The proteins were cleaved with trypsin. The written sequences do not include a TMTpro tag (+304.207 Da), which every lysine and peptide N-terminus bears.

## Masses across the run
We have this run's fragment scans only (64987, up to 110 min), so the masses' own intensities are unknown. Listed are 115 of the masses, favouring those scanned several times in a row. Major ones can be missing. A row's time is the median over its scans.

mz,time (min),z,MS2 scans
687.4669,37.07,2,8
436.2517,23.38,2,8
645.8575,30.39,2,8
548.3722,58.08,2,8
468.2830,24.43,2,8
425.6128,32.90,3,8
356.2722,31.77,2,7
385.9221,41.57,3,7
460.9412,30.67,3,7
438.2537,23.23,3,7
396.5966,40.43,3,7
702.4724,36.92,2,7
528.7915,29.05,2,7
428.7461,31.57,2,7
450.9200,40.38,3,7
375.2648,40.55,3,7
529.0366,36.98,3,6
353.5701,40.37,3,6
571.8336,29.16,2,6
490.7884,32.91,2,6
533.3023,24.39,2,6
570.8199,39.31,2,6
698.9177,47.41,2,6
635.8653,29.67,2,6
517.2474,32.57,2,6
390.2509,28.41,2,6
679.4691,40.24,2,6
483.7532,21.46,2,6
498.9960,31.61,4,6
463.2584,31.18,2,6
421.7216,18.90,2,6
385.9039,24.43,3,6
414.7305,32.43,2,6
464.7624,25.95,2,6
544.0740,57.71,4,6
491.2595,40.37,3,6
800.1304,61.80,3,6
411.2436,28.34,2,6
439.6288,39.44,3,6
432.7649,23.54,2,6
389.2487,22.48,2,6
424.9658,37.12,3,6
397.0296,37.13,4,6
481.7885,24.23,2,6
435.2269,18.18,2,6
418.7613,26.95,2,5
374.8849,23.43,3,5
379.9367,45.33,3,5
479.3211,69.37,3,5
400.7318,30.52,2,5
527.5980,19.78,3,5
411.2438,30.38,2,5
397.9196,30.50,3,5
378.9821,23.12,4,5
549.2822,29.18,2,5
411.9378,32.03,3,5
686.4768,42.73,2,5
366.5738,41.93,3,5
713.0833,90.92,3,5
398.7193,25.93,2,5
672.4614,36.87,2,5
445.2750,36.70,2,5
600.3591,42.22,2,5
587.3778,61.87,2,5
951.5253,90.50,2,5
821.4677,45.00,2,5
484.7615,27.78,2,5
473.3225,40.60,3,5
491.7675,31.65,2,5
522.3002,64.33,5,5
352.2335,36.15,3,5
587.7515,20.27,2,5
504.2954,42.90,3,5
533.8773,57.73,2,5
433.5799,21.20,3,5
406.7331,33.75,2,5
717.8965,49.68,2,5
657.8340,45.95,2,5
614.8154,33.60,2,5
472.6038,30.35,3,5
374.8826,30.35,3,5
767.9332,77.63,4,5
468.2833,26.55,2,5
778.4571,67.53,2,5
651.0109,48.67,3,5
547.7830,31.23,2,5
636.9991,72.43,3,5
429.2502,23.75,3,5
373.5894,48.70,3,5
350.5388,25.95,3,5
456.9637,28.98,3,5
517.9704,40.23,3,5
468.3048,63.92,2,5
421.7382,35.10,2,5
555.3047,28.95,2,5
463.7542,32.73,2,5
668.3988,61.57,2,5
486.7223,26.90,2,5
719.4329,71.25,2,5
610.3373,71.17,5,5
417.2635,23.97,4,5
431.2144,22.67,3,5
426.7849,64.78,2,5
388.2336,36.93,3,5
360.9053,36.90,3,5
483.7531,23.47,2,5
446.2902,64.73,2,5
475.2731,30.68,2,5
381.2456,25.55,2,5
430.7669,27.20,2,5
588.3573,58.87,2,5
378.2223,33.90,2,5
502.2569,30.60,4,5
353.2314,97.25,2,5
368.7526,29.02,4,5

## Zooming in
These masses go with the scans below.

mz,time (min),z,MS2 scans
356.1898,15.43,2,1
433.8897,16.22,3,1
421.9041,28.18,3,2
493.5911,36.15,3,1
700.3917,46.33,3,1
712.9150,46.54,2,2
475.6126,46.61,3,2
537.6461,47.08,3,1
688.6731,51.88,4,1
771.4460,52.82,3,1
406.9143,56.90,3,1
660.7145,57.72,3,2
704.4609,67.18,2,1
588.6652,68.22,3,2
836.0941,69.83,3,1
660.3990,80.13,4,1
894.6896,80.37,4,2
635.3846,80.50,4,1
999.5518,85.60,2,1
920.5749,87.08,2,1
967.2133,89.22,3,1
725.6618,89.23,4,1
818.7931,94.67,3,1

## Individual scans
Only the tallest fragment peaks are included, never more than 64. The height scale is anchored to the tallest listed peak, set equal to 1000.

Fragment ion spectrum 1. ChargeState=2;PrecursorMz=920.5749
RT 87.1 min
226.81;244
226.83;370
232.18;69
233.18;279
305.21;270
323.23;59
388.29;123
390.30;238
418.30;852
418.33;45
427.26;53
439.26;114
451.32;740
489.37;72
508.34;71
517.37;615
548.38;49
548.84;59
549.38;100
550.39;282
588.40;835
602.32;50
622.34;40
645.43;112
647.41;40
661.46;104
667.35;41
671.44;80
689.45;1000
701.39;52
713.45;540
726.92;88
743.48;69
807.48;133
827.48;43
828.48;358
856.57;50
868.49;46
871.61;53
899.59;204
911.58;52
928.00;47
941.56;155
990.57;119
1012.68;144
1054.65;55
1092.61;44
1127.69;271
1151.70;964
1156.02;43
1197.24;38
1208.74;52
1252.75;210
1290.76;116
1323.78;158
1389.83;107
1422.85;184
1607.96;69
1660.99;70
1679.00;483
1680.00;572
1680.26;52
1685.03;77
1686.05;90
Sequence: LVATPLIDYVK (99%)
Fragment assignments:
m/z 451.32: y1
m/z 550.39: y2
m/z 713.45: y3
m/z 828.48: y4
m/z 941.56: y5
m/z 1054.65: y6
m/z 1151.70: y7
m/z 1252.75: y8
m/z 1323.78: y9
m/z 1422.85: y10
m/z 418.30: b1
m/z 517.37: b2
m/z 588.40: b3
m/z 689.45: b4
m/z 899.59: b6
m/z 1012.68: b7
m/z 1127.69: b8
m/z 1290.76: b9
m/z 1389.83: b10
m/z 671.44: b4-H2O
m/z 390.30: a1
m/z 489.37: a2
m/z 661.46: a4
m/z 439.26: PLID internal
m/z 701.39: PLIDYV internal
m/z 305.21: tag ion

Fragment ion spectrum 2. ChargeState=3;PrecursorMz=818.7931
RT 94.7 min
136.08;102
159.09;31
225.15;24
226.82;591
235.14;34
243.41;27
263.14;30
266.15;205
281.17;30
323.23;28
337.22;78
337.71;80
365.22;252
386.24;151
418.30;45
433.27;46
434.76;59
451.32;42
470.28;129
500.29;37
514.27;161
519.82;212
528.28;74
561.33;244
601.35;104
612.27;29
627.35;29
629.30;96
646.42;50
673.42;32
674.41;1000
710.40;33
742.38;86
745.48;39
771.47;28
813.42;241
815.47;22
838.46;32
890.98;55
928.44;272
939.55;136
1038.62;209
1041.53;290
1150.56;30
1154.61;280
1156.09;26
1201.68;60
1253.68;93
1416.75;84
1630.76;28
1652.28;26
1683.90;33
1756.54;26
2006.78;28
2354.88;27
Sequence: QQLPPAVYVLIDAIDTTHR (99%)
Fragment assignments:
m/z 514.27: y4
m/z 629.30: y5
m/z 742.38: y6
m/z 813.42: y7
m/z 928.44: y8
m/z 1041.53: y9
m/z 1154.61: y10
m/z 1253.68: y11
m/z 627.35: y11(2+)
m/z 1416.75: y12
m/z 1683.90: y15
m/z 890.98: y16(2+)
m/z 433.27: b1
m/z 561.33: b2
m/z 674.41: b3
m/z 771.47: b4
m/z 939.55: b6
m/z 1038.62: b7
m/z 1201.68: b8
m/z 612.27: y5-NH3
m/z 646.42: a3
m/z 235.14: VY-CO internal
m/z 263.14: VY internal
m/z 266.15: PPA internal
m/z 365.22: PPAV internal
m/z 528.28: PPAVY internal
m/z 136.08: Imm-Y

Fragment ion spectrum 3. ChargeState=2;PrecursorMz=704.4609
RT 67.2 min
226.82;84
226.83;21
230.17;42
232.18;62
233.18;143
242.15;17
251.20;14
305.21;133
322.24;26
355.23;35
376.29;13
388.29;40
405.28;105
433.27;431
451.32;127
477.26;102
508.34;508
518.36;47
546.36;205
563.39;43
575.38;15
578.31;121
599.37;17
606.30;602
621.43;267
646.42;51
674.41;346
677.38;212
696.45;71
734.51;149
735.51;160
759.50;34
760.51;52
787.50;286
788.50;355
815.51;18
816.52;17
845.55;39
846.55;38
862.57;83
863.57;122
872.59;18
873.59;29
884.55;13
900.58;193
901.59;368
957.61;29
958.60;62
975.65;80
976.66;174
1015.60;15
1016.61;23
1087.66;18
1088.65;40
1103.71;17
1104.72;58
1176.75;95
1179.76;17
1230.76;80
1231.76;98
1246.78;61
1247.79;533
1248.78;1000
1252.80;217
Sequence: QLQLIGK (99%)
Fragment assignments:
m/z 451.32: y1
m/z 508.34: y2
m/z 621.43: y3
m/z 734.51: y4
m/z 862.57: y5
m/z 975.65: y6
m/z 433.27: b1
m/z 546.36: b2
m/z 674.41: b3
m/z 787.50: b4
m/z 900.58: b5
m/z 957.61: b6
m/z 405.28: a1
m/z 518.36: a2
m/z 646.42: a3
m/z 759.50: a4
m/z 872.59: a5
m/z 355.23: LQL internal
m/z 305.21: tag ion

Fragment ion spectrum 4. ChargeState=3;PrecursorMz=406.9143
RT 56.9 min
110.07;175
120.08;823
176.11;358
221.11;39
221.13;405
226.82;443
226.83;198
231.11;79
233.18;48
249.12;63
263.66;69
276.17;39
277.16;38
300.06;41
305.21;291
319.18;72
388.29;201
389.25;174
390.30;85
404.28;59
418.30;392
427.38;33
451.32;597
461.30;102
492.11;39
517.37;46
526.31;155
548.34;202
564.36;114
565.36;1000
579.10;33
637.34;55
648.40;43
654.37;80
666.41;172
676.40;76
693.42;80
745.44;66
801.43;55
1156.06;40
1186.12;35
Sequence: IFQHLTR (99%)
Fragment assignments:
m/z 276.17: y2
m/z 389.25: y3
m/z 526.31: y4
m/z 263.66: y4(2+)
m/z 176.11: y4(3+)
m/z 654.37: y5
m/z 801.43: y6
m/z 418.30: b1
m/z 565.36: b2
m/z 693.42: b3
m/z 637.34: y5-NH3
m/z 319.18: y5-NH3(2+)
m/z 676.40: b3-NH3
m/z 390.30: a1
m/z 110.07: Imm-H
m/z 120.08: Imm-F
m/z 305.21: tag ion

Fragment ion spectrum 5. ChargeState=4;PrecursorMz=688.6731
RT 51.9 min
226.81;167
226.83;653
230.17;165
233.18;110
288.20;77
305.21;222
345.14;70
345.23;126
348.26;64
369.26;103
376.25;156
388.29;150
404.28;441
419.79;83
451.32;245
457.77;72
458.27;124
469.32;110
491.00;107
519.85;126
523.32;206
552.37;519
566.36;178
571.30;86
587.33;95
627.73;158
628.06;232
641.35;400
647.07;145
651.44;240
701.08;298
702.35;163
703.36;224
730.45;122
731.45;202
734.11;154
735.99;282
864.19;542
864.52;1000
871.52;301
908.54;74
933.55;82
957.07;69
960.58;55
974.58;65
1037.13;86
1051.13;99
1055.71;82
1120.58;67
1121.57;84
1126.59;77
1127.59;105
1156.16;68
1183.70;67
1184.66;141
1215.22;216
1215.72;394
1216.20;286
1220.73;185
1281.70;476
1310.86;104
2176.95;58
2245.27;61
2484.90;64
Sequence: KTVTKPPSEGYVTK (99%)
Fragment assignments:
m/z 451.32: y1
m/z 552.37: y2
m/z 651.44: y3
m/z 871.52: y5
m/z 1184.66: y8
m/z 1281.70: y9
m/z 641.35: y9(2+)
m/z 369.26: b1(2+)
m/z 419.79: b2(2+)
m/z 469.32: b3(2+)
m/z 519.85: b4(2+)
m/z 735.99: b5(2+)
m/z 491.00: b5(3+)
m/z 627.73: b9(3+)
m/z 1051.13: b11(2+)
m/z 701.08: b11(3+)
m/z 734.11: b12(3+)
m/z 960.58: b10-H2O(2+)
m/z 305.21: tag ion
m/z 628.06: b9(3+) M+1

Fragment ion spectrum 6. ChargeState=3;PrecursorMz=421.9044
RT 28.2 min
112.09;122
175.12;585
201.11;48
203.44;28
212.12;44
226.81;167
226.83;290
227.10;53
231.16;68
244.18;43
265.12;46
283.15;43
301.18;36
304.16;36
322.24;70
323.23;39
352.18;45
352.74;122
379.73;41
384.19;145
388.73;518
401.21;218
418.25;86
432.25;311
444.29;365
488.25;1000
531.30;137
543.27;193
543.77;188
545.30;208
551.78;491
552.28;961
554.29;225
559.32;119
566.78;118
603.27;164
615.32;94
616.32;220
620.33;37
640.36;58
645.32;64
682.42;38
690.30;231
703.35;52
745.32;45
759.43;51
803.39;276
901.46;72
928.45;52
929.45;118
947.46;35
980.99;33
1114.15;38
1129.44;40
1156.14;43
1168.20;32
Sequence: RLSDSPER (99%)
Fragment assignments:
m/z 175.12: y1
m/z 304.16: y2
m/z 401.21: y3
m/z 201.11: y3(2+)
m/z 488.25: y4
m/z 603.27: y5
m/z 690.30: y6
m/z 803.39: y7
m/z 231.16: b1(2+)
m/z 388.73: b4(2+)
m/z 432.25: b5(2+)
m/z 545.30: b7(2+)
m/z 384.19: y3-NH3
m/z 759.43: b4-NH3
m/z 379.73: b4-H2O(2+)
m/z 227.10: PE internal
m/z 112.09: Imm-R-NH3

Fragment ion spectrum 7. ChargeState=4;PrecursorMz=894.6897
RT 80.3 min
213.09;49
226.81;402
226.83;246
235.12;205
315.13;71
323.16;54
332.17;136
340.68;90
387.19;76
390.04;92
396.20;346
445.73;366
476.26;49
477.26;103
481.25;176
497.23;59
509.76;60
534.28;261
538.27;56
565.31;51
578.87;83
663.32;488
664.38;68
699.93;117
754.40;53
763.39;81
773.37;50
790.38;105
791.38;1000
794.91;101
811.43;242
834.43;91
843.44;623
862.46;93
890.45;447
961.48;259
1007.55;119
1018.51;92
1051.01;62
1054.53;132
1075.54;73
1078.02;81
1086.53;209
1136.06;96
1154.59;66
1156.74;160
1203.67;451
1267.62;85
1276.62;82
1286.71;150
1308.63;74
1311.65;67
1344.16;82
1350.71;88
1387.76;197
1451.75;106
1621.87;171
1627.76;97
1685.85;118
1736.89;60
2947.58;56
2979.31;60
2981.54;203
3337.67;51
Sequence: GDGEQVAGGETVANWDPHTM[Oxidation]PVITEVSGFVR (99%)
Fragment assignments:
m/z 565.31: y5
m/z 664.38: y6
m/z 1007.55: y9
m/z 1203.67: y11
m/z 1350.71: y12
m/z 1451.75: y13
m/z 794.91: y14(2+)
m/z 843.44: y15(2+)
m/z 1051.01: y18(2+)
m/z 1086.53: y19(2+)
m/z 1136.06: y20(2+)
m/z 477.26: b2
m/z 534.28: b3
m/z 663.32: b4
m/z 791.38: b5
m/z 890.45: b6
m/z 961.48: b7
m/z 1018.51: b8
m/z 1075.54: b9
m/z 1286.71: y12-CH4SO
m/z 1387.76: y13-CH4SO
m/z 1621.87: y15-CH4SO
m/z 811.43: y15-CH4SO(2+)
m/z 834.43: y15-H2O(2+)
m/z 1736.89: y16-CH4SO
m/z 1054.53: y19-CH4SO(2+)
m/z 1078.02: y19-NH3(2+)
m/z 773.37: b5-H2O
m/z 763.39: a5
m/z 862.46: a6
m/z 213.09: DP internal
m/z 235.12: PH internal
m/z 315.13: GEQ internal

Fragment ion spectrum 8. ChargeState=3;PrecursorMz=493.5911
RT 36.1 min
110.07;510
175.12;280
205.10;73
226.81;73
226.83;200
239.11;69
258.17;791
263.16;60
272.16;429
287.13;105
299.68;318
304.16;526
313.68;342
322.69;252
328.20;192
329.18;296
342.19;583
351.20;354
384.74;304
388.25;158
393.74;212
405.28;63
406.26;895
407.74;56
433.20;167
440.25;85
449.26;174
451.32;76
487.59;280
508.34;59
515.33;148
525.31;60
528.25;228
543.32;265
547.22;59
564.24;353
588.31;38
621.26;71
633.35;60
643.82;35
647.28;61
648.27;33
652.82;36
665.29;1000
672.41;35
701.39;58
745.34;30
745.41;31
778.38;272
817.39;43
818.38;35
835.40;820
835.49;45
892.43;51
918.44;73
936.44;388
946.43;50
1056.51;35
Sequence: THTGITMEER (99%)
Fragment assignments:
m/z 175.12: y1
m/z 304.16: y2
m/z 433.20: y3
m/z 564.24: y4
m/z 665.29: y5
m/z 778.38: y6
m/z 835.40: y7
m/z 936.44: y8
m/z 406.26: b1
m/z 543.32: b2
m/z 272.16: b2(2+)
m/z 322.69: b3(2+)
m/z 701.39: b4
m/z 351.20: b4(2+)
m/z 407.74: b5(2+)
m/z 588.31: b8(2+)
m/z 287.13: y2-NH3
m/z 547.22: y4-NH3
m/z 647.28: y5-H2O
m/z 648.27: y5-NH3
m/z 817.39: y7-H2O
m/z 818.38: y7-NH3
m/z 918.44: y8-H2O
m/z 528.25: y9-H2O(2+)
m/z 525.31: b2-H2O
m/z 263.16: b2-H2O(2+)
m/z 313.68: b3-H2O(2+)
m/z 342.19: b4-H2O(2+)
m/z 449.26: b6-H2O(2+)
m/z 643.82: b9-H2O(2+)
m/z 515.33: a2
m/z 487.59: prec-H2O(3+)
m/z 239.11: HT internal
m/z 110.07: Imm-H

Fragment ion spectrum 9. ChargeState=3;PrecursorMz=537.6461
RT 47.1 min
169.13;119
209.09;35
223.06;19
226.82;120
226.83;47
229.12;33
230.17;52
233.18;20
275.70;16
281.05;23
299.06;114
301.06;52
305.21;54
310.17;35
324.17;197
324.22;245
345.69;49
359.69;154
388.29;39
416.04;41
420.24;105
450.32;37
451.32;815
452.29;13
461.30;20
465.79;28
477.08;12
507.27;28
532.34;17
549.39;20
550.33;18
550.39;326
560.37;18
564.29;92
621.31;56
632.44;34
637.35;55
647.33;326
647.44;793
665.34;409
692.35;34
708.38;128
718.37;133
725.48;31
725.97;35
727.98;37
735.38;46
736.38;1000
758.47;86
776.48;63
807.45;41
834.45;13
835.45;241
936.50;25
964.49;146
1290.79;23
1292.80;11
Sequence: DSGTAVEPVK (99%)
Fragment assignments:
m/z 451.32: y1
m/z 550.39: y2
m/z 275.70: y2(2+)
m/z 647.44: y3
m/z 324.22: y3(2+)
m/z 776.48: y4
m/z 420.24: b1
m/z 507.27: b2
m/z 564.29: b3
m/z 665.34: b4
m/z 736.38: b5
m/z 835.45: b6
m/z 964.49: b7
m/z 758.47: y4-H2O
m/z 647.33: b4-H2O
m/z 718.37: b5-H2O
m/z 637.35: a4
m/z 708.38: a5
m/z 807.45: a6
m/z 936.50: a7
m/z 229.12: VE internal
m/z 305.21: tag ion

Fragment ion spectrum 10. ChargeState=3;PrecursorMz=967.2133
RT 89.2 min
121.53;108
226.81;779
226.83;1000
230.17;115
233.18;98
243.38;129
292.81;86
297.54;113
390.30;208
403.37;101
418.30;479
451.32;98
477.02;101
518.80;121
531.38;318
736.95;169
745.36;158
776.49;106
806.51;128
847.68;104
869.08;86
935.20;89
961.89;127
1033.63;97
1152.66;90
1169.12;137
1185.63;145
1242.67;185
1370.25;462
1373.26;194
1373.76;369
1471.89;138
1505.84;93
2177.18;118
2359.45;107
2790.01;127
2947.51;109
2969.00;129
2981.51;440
Sequence: ILFQETGGMFPELVTRPDLK (90%)
Fragment assignments:
m/z 451.32: y1
m/z 776.49: y4
m/z 1033.63: y6
m/z 1471.89: y10
m/z 418.30: b1
m/z 531.38: b2
m/z 806.51: b4
m/z 390.30: a1

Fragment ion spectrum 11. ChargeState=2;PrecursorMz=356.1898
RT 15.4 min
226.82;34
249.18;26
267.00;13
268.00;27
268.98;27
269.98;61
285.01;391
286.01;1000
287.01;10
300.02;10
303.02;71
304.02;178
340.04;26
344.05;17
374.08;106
Sequence: no reliable match

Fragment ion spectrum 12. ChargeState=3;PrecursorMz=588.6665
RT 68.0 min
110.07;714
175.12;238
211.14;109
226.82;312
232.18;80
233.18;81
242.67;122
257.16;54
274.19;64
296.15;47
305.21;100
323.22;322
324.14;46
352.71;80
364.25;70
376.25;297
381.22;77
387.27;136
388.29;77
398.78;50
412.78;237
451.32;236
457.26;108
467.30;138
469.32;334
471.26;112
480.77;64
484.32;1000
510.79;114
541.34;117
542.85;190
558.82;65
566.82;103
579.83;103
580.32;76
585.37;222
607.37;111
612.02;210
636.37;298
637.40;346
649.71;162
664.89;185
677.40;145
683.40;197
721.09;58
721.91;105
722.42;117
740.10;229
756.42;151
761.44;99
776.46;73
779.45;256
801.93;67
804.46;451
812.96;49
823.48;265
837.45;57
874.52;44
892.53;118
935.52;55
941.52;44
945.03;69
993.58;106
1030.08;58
Sequence: APYPAHWWK (99%)
Fragment assignments:
m/z 451.32: y1
m/z 637.40: y2
m/z 823.48: y3
m/z 480.77: y4(2+)
m/z 376.25: b1
m/z 636.37: b3
m/z 804.46: b5
m/z 941.52: b6
m/z 471.26: b6(2+)
m/z 776.46: a5
m/z 110.07: Imm-H
m/z 305.21: tag ion

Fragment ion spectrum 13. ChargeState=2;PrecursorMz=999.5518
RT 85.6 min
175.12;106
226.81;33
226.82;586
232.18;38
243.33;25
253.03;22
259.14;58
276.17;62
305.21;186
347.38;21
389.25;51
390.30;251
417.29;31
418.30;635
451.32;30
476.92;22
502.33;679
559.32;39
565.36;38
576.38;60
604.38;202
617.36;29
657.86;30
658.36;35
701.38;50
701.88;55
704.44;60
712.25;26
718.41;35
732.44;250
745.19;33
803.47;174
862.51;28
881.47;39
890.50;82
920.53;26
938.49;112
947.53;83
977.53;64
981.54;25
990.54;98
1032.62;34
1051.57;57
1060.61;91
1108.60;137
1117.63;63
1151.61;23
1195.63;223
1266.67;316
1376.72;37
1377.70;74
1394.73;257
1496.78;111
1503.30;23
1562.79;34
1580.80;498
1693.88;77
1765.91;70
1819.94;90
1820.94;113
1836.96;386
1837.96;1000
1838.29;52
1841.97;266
Sequence: LWQASGLGYTDLITR (99%)
Fragment assignments:
m/z 175.12: y1
m/z 276.17: y2
m/z 389.25: y3
m/z 502.33: y4
m/z 617.36: y5
m/z 718.41: y6
m/z 881.47: y7
m/z 938.49: y8
m/z 1051.57: y9
m/z 1108.60: y10
m/z 1195.63: y11
m/z 1266.67: y12
m/z 1394.73: y13
m/z 1580.80: y14
m/z 418.30: b1
m/z 604.38: b2
m/z 732.44: b3
m/z 803.47: b4
m/z 890.50: b5
m/z 947.53: b6
m/z 1060.61: b7
m/z 1117.63: b8
m/z 1496.78: b11
m/z 259.14: y2-NH3
m/z 701.38: y6-NH3
m/z 1376.72: y13-H2O
m/z 1377.70: y13-NH3
m/z 1562.79: y14-H2O
m/z 390.30: a1
m/z 576.38: a2
m/z 704.44: a3
m/z 862.51: a5
m/z 1032.62: a7
m/z 990.54: prec-H2O(2+)
m/z 305.21: tag ion

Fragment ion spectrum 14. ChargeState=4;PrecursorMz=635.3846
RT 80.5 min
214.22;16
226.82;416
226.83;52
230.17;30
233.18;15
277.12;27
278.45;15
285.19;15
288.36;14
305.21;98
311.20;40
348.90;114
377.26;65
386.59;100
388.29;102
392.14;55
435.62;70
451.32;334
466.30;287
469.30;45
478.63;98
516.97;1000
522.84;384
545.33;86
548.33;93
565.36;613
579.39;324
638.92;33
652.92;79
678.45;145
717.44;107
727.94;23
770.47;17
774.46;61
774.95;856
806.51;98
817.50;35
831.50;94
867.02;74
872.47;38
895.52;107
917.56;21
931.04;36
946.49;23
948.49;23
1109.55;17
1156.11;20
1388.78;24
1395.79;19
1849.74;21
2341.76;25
Sequence: KGHLIFEDIAGAINK (99%)
Fragment assignments:
m/z 451.32: y1
m/z 565.36: y2
m/z 678.45: y3
m/z 806.51: y5
m/z 466.30: b3(2+)
m/z 311.20: b3(3+)
m/z 522.84: b4(2+)
m/z 348.90: b4(3+)
m/z 579.39: b5(2+)
m/z 386.59: b5(3+)
m/z 652.92: b6(2+)
m/z 435.62: b6(3+)
m/z 717.44: b7(2+)
m/z 478.63: b7(3+)
m/z 774.95: b8(2+)
m/z 516.97: b8(3+)
m/z 831.50: b9(2+)
m/z 867.02: b10(2+)
m/z 895.52: b11(2+)
m/z 931.04: b12(2+)
m/z 548.33: y2-NH3
m/z 277.12: FE internal
m/z 392.14: FED internal
m/z 305.21: tag ion

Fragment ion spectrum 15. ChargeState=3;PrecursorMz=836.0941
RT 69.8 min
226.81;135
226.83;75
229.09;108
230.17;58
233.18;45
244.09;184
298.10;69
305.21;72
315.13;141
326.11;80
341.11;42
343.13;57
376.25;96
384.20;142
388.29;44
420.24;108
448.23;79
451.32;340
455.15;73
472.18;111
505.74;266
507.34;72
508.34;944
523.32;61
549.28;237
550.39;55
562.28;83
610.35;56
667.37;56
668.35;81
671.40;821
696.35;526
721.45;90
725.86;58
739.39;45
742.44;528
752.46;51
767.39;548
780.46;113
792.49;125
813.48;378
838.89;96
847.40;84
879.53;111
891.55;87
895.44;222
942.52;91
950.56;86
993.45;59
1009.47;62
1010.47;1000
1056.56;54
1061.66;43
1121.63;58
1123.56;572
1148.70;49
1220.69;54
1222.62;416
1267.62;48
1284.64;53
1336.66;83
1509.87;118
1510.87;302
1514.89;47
Sequence: DEFAQDLVNNNEAAYGK (99%)
Fragment assignments:
m/z 451.32: y1
m/z 508.34: y2
m/z 671.40: y3
m/z 742.44: y4
m/z 813.48: y5
m/z 942.52: y6
m/z 1056.56: y7
m/z 1284.64: y9
m/z 420.24: b1
m/z 549.28: b2
m/z 696.35: b3
m/z 767.39: b4
m/z 895.44: b5
m/z 1010.47: b6
m/z 1123.56: b7
m/z 1222.62: b8
m/z 1336.66: b9
m/z 1267.62: y9-NH3
m/z 993.45: b6-NH3
m/z 668.35: a3
m/z 739.39: a4
m/z 229.09: NN internal
m/z 244.09: QD internal
m/z 315.13: AQD internal
m/z 343.13: NNN internal
m/z 472.18: NNNE internal
m/z 305.21: tag ion
Likely co-fragmented peptide: AFSGIVAGNVK [z=2] - b2 523.32, y2 550.39, b3 610.35, b4 667.37, y4 721.45, b5 780.46, y5 792.49, b6 879.53, y6 891.55, b7 950.56, y8 1061.66, b9 1121.63, y9 1148.70, b10 1220.69

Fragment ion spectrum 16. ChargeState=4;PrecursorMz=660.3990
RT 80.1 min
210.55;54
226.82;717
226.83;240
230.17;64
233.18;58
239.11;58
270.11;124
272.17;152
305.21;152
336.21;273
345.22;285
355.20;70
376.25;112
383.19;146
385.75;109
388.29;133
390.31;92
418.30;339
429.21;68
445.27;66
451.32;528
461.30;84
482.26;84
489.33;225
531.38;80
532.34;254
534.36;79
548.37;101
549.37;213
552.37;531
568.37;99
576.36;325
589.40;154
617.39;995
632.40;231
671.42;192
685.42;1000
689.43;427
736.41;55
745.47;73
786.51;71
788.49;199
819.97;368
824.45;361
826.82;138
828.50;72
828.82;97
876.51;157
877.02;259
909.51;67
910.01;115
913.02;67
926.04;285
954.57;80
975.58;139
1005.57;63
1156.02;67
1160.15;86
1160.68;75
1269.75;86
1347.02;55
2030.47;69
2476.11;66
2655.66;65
Sequence: LSFGDLKPGDLVVHTK (99%)
Fragment assignments:
m/z 451.32: y1
m/z 552.37: y2
m/z 689.43: y3
m/z 345.22: y3(2+)
m/z 788.49: y4
m/z 1269.75: y9
m/z 418.30: b1
m/z 824.45: b5
m/z 685.42: b7(2+)
m/z 819.97: b10(2+)
m/z 876.51: b11(2+)
m/z 926.04: b12(2+)
m/z 975.58: b13(2+)
m/z 534.36: y2-H2O
m/z 671.42: y3-H2O
m/z 336.21: y3-H2O(2+)
m/z 385.75: y4-H2O(2+)
m/z 390.31: a1
m/z 239.11: HT internal
m/z 270.11: PGD internal
m/z 383.19: PGDL internal
m/z 482.26: PGDLV internal
m/z 305.21: tag ion
m/z 877.02: b11(2+) M+1

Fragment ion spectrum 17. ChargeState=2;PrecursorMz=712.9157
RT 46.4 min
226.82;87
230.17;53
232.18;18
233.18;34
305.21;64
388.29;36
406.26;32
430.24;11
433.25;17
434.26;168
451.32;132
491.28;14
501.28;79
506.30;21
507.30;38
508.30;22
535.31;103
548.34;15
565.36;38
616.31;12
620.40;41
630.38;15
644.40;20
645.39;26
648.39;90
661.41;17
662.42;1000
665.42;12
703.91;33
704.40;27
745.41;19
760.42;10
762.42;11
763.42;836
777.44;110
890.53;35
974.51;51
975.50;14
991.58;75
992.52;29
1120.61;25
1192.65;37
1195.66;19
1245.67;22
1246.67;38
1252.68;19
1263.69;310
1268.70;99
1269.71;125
Sequence: ETLDPNK (99%)
Fragment assignments:
m/z 451.32: y1
m/z 565.36: y2
m/z 662.42: y3
m/z 777.44: y4
m/z 890.53: y5
m/z 991.58: y6
m/z 434.26: b1
m/z 535.31: b2
m/z 648.39: b3
m/z 763.42: b4
m/z 974.51: b6
m/z 548.34: y2-NH3
m/z 644.40: y3-H2O
m/z 645.39: y3-NH3
m/z 760.42: y4-NH3
m/z 630.38: b3-H2O
m/z 745.41: b4-H2O
m/z 406.26: a1
m/z 620.40: a3
m/z 703.91: prec-H2O(2+)
m/z 704.40: prec-NH3(2+)
m/z 305.21: tag ion

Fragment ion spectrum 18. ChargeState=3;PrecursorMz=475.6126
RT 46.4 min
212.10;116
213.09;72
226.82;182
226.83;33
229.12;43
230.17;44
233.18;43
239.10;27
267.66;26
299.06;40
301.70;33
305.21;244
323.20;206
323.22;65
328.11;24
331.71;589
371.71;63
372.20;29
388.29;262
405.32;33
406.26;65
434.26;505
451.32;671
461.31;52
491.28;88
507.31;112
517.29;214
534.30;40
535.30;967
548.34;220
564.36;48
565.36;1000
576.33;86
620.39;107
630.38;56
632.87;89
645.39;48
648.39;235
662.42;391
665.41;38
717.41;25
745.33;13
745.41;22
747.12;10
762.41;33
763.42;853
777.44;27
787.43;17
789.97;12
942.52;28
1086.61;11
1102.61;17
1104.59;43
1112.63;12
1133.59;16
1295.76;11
The same neutral mass as scan 17, at another charge and at about the same time. Shared peaks include that scan's b1, b2, b3, b4, y1, y2, y3 and y4.
Sequence: ETLDPNK (99%)
Fragment assignments:
m/z 451.32: y1
m/z 565.36: y2
m/z 662.42: y3
m/z 331.71: y3(2+)
m/z 777.44: y4
m/z 434.26: b1
m/z 535.30: b2
m/z 648.39: b3
m/z 763.42: b4
m/z 548.34: y2-NH3
m/z 645.39: y3-NH3
m/z 323.20: y3-NH3(2+)
m/z 517.29: b2-H2O
m/z 630.38: b3-H2O
m/z 745.41: b4-H2O
m/z 406.26: a1
m/z 507.31: a2
m/z 620.39: a3
m/z 212.10: PN internal
m/z 213.09: DP internal
m/z 229.12: LD internal
m/z 305.21: tag ion

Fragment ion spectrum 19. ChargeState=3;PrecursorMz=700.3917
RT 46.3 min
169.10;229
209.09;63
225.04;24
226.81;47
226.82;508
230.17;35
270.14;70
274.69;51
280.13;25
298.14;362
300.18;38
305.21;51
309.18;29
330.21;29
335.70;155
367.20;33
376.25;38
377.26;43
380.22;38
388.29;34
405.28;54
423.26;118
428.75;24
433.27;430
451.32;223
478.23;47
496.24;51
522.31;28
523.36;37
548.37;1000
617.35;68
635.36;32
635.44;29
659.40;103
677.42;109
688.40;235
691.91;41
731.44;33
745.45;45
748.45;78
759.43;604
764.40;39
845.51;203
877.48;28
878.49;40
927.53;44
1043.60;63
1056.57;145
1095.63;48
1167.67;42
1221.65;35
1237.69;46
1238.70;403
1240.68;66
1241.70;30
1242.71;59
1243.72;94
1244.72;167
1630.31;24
Sequence: QPSAAPAEPTPAEPK (99%)
Fragment assignments:
m/z 451.32: y1
m/z 548.37: y2
m/z 274.69: y2(2+)
m/z 677.42: y3
m/z 748.45: y4
m/z 845.51: y5
m/z 423.26: y5(2+)
m/z 1043.60: y7
m/z 522.31: y7(2+)
m/z 433.27: b1
m/z 617.35: b3
m/z 688.40: b4
m/z 759.43: b5
m/z 927.53: b7
m/z 1056.57: b8
m/z 659.40: y3-H2O
m/z 330.21: y3-H2O(2+)
m/z 405.28: a1
m/z 731.44: a5
m/z 169.10: AP internal
m/z 270.14: TPA internal
m/z 280.13: PAE-H2O internal
m/z 298.14: PAE internal
m/z 367.20: PTPA internal
m/z 496.24: PAEPT internal
m/z 305.21: tag ion

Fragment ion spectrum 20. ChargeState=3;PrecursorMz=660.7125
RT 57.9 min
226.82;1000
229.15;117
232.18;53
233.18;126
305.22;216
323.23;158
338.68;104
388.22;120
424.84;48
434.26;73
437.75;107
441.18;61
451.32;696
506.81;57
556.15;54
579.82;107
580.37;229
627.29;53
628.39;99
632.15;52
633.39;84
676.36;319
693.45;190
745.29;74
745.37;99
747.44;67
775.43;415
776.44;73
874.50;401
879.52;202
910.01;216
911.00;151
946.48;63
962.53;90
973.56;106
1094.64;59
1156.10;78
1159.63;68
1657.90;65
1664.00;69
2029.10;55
Sequence: EGQGVVVQGELEK (99%)
Fragment assignments:
m/z 451.32: y1
m/z 580.37: y2
m/z 693.45: y3
m/z 879.52: y5
m/z 434.26: b1
m/z 676.36: b4
m/z 775.43: b5
m/z 874.50: b6
m/z 973.56: b7
m/z 305.22: tag ion

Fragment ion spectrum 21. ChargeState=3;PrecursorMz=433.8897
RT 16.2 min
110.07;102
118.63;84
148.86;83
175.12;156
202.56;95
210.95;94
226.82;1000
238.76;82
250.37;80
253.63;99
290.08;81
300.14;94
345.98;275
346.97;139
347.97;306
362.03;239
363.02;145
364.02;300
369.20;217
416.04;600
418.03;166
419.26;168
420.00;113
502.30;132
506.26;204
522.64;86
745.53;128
Sequence: NM[Oxidation]EVHGHR (98%)
Fragment assignments:
m/z 175.12: y1
m/z 369.20: y3
m/z 506.26: y4
m/z 253.63: y4(2+)
m/z 419.26: b1
m/z 502.30: b2-CH4SO
m/z 110.07: Imm-H

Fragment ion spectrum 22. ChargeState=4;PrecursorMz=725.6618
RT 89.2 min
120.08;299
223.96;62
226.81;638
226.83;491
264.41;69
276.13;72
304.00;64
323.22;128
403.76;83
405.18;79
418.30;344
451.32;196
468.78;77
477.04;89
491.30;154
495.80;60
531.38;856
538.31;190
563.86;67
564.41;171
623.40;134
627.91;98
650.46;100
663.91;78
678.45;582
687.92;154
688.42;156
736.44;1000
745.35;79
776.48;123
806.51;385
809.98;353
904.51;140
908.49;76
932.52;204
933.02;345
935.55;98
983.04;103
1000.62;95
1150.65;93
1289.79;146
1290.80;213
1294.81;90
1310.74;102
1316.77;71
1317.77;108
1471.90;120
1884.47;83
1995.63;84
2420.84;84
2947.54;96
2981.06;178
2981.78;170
Same neutral mass as scan 10, in a different charge state and at about the same time. Recurring here: that scan's b1, b2, b4, y1 and y4.
Sequence: ILFQETGGMFPELVTRPDLK (99%)
Fragment assignments:
m/z 451.32: y1
m/z 564.41: y2
m/z 776.48: y4
m/z 623.40: y8(2+)
m/z 687.92: y9(2+)
m/z 736.44: y10(2+)
m/z 491.30: y10(3+)
m/z 809.98: y11(2+)
m/z 932.52: y14(2+)
m/z 983.04: y15(2+)
m/z 418.30: b1
m/z 531.38: b2
m/z 678.45: b3
m/z 806.51: b4
m/z 935.55: b5
m/z 1150.65: b8
m/z 650.46: a3
m/z 276.13: FQ internal
m/z 405.18: FQE internal
m/z 120.08: Imm-F
m/z 688.42: y9(2+) M+1
m/z 933.02: y14(2+) M+1

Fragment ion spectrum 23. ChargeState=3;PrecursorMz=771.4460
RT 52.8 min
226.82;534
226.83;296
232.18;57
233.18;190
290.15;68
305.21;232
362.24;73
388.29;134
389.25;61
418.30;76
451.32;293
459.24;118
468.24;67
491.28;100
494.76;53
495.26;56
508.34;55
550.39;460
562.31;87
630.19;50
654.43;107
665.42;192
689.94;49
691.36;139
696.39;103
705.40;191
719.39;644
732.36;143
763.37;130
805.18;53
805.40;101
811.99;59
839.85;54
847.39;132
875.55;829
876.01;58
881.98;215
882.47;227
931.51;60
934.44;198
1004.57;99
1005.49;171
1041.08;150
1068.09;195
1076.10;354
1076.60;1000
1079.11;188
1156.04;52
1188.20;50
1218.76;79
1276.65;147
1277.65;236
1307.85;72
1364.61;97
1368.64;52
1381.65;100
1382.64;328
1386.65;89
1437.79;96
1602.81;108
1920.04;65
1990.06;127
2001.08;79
Sequence: GEAENEAKPIDVK (99%)
Fragment assignments:
m/z 451.32: y1
m/z 550.39: y2
m/z 665.42: y3
m/z 875.55: y5
m/z 1307.85: y6
m/z 654.43: y6(2+)
m/z 689.94: y7(2+)
m/z 876.01: y10(2+)
m/z 362.24: b1
m/z 491.28: b2
m/z 562.31: b3
m/z 691.36: b4
m/z 805.40: b5
m/z 934.44: b6
m/z 1005.49: b7
m/z 1437.79: b8
m/z 719.39: b8(2+)
m/z 881.98: b11(2+)
m/z 931.51: b12(2+)
m/z 305.21: tag ion

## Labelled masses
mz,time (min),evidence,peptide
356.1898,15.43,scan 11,unknown
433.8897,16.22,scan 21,NM[Oxidation]EVHGHR
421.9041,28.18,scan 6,RLSDSPER
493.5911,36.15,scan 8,THTGITMEER
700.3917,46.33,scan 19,QPSAAPAEPTPAEPK
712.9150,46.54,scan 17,ETLDPNK
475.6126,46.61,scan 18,ETLDPNK
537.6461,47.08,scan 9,DSGTAVEPVK
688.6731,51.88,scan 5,KTVTKPPSEGYVTK
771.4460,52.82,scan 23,GEAENEAKPIDVK
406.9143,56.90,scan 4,IFQHLTR
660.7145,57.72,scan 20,EGQGVVVQGELEK
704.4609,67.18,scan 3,QLQLIGK
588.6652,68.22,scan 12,APYPAHWWK
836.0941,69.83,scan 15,DEFAQDLVNNNEAAYGK
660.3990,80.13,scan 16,LSFGDLKPGDLVVHTK
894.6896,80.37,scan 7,GDGEQVAGGETVANWDPHTM[Oxidation]PVITEVSGFVR
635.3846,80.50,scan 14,KGHLIFEDIAGAINK
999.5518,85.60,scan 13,LWQASGLGYTDLITR
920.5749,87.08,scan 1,LVATPLIDYVK
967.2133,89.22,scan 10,ILFQETGGMFPELVTRPDLK
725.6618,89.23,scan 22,ILFQETGGMFPELVTRPDLK
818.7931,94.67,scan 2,QQLPPAVYVLIDAIDTTHR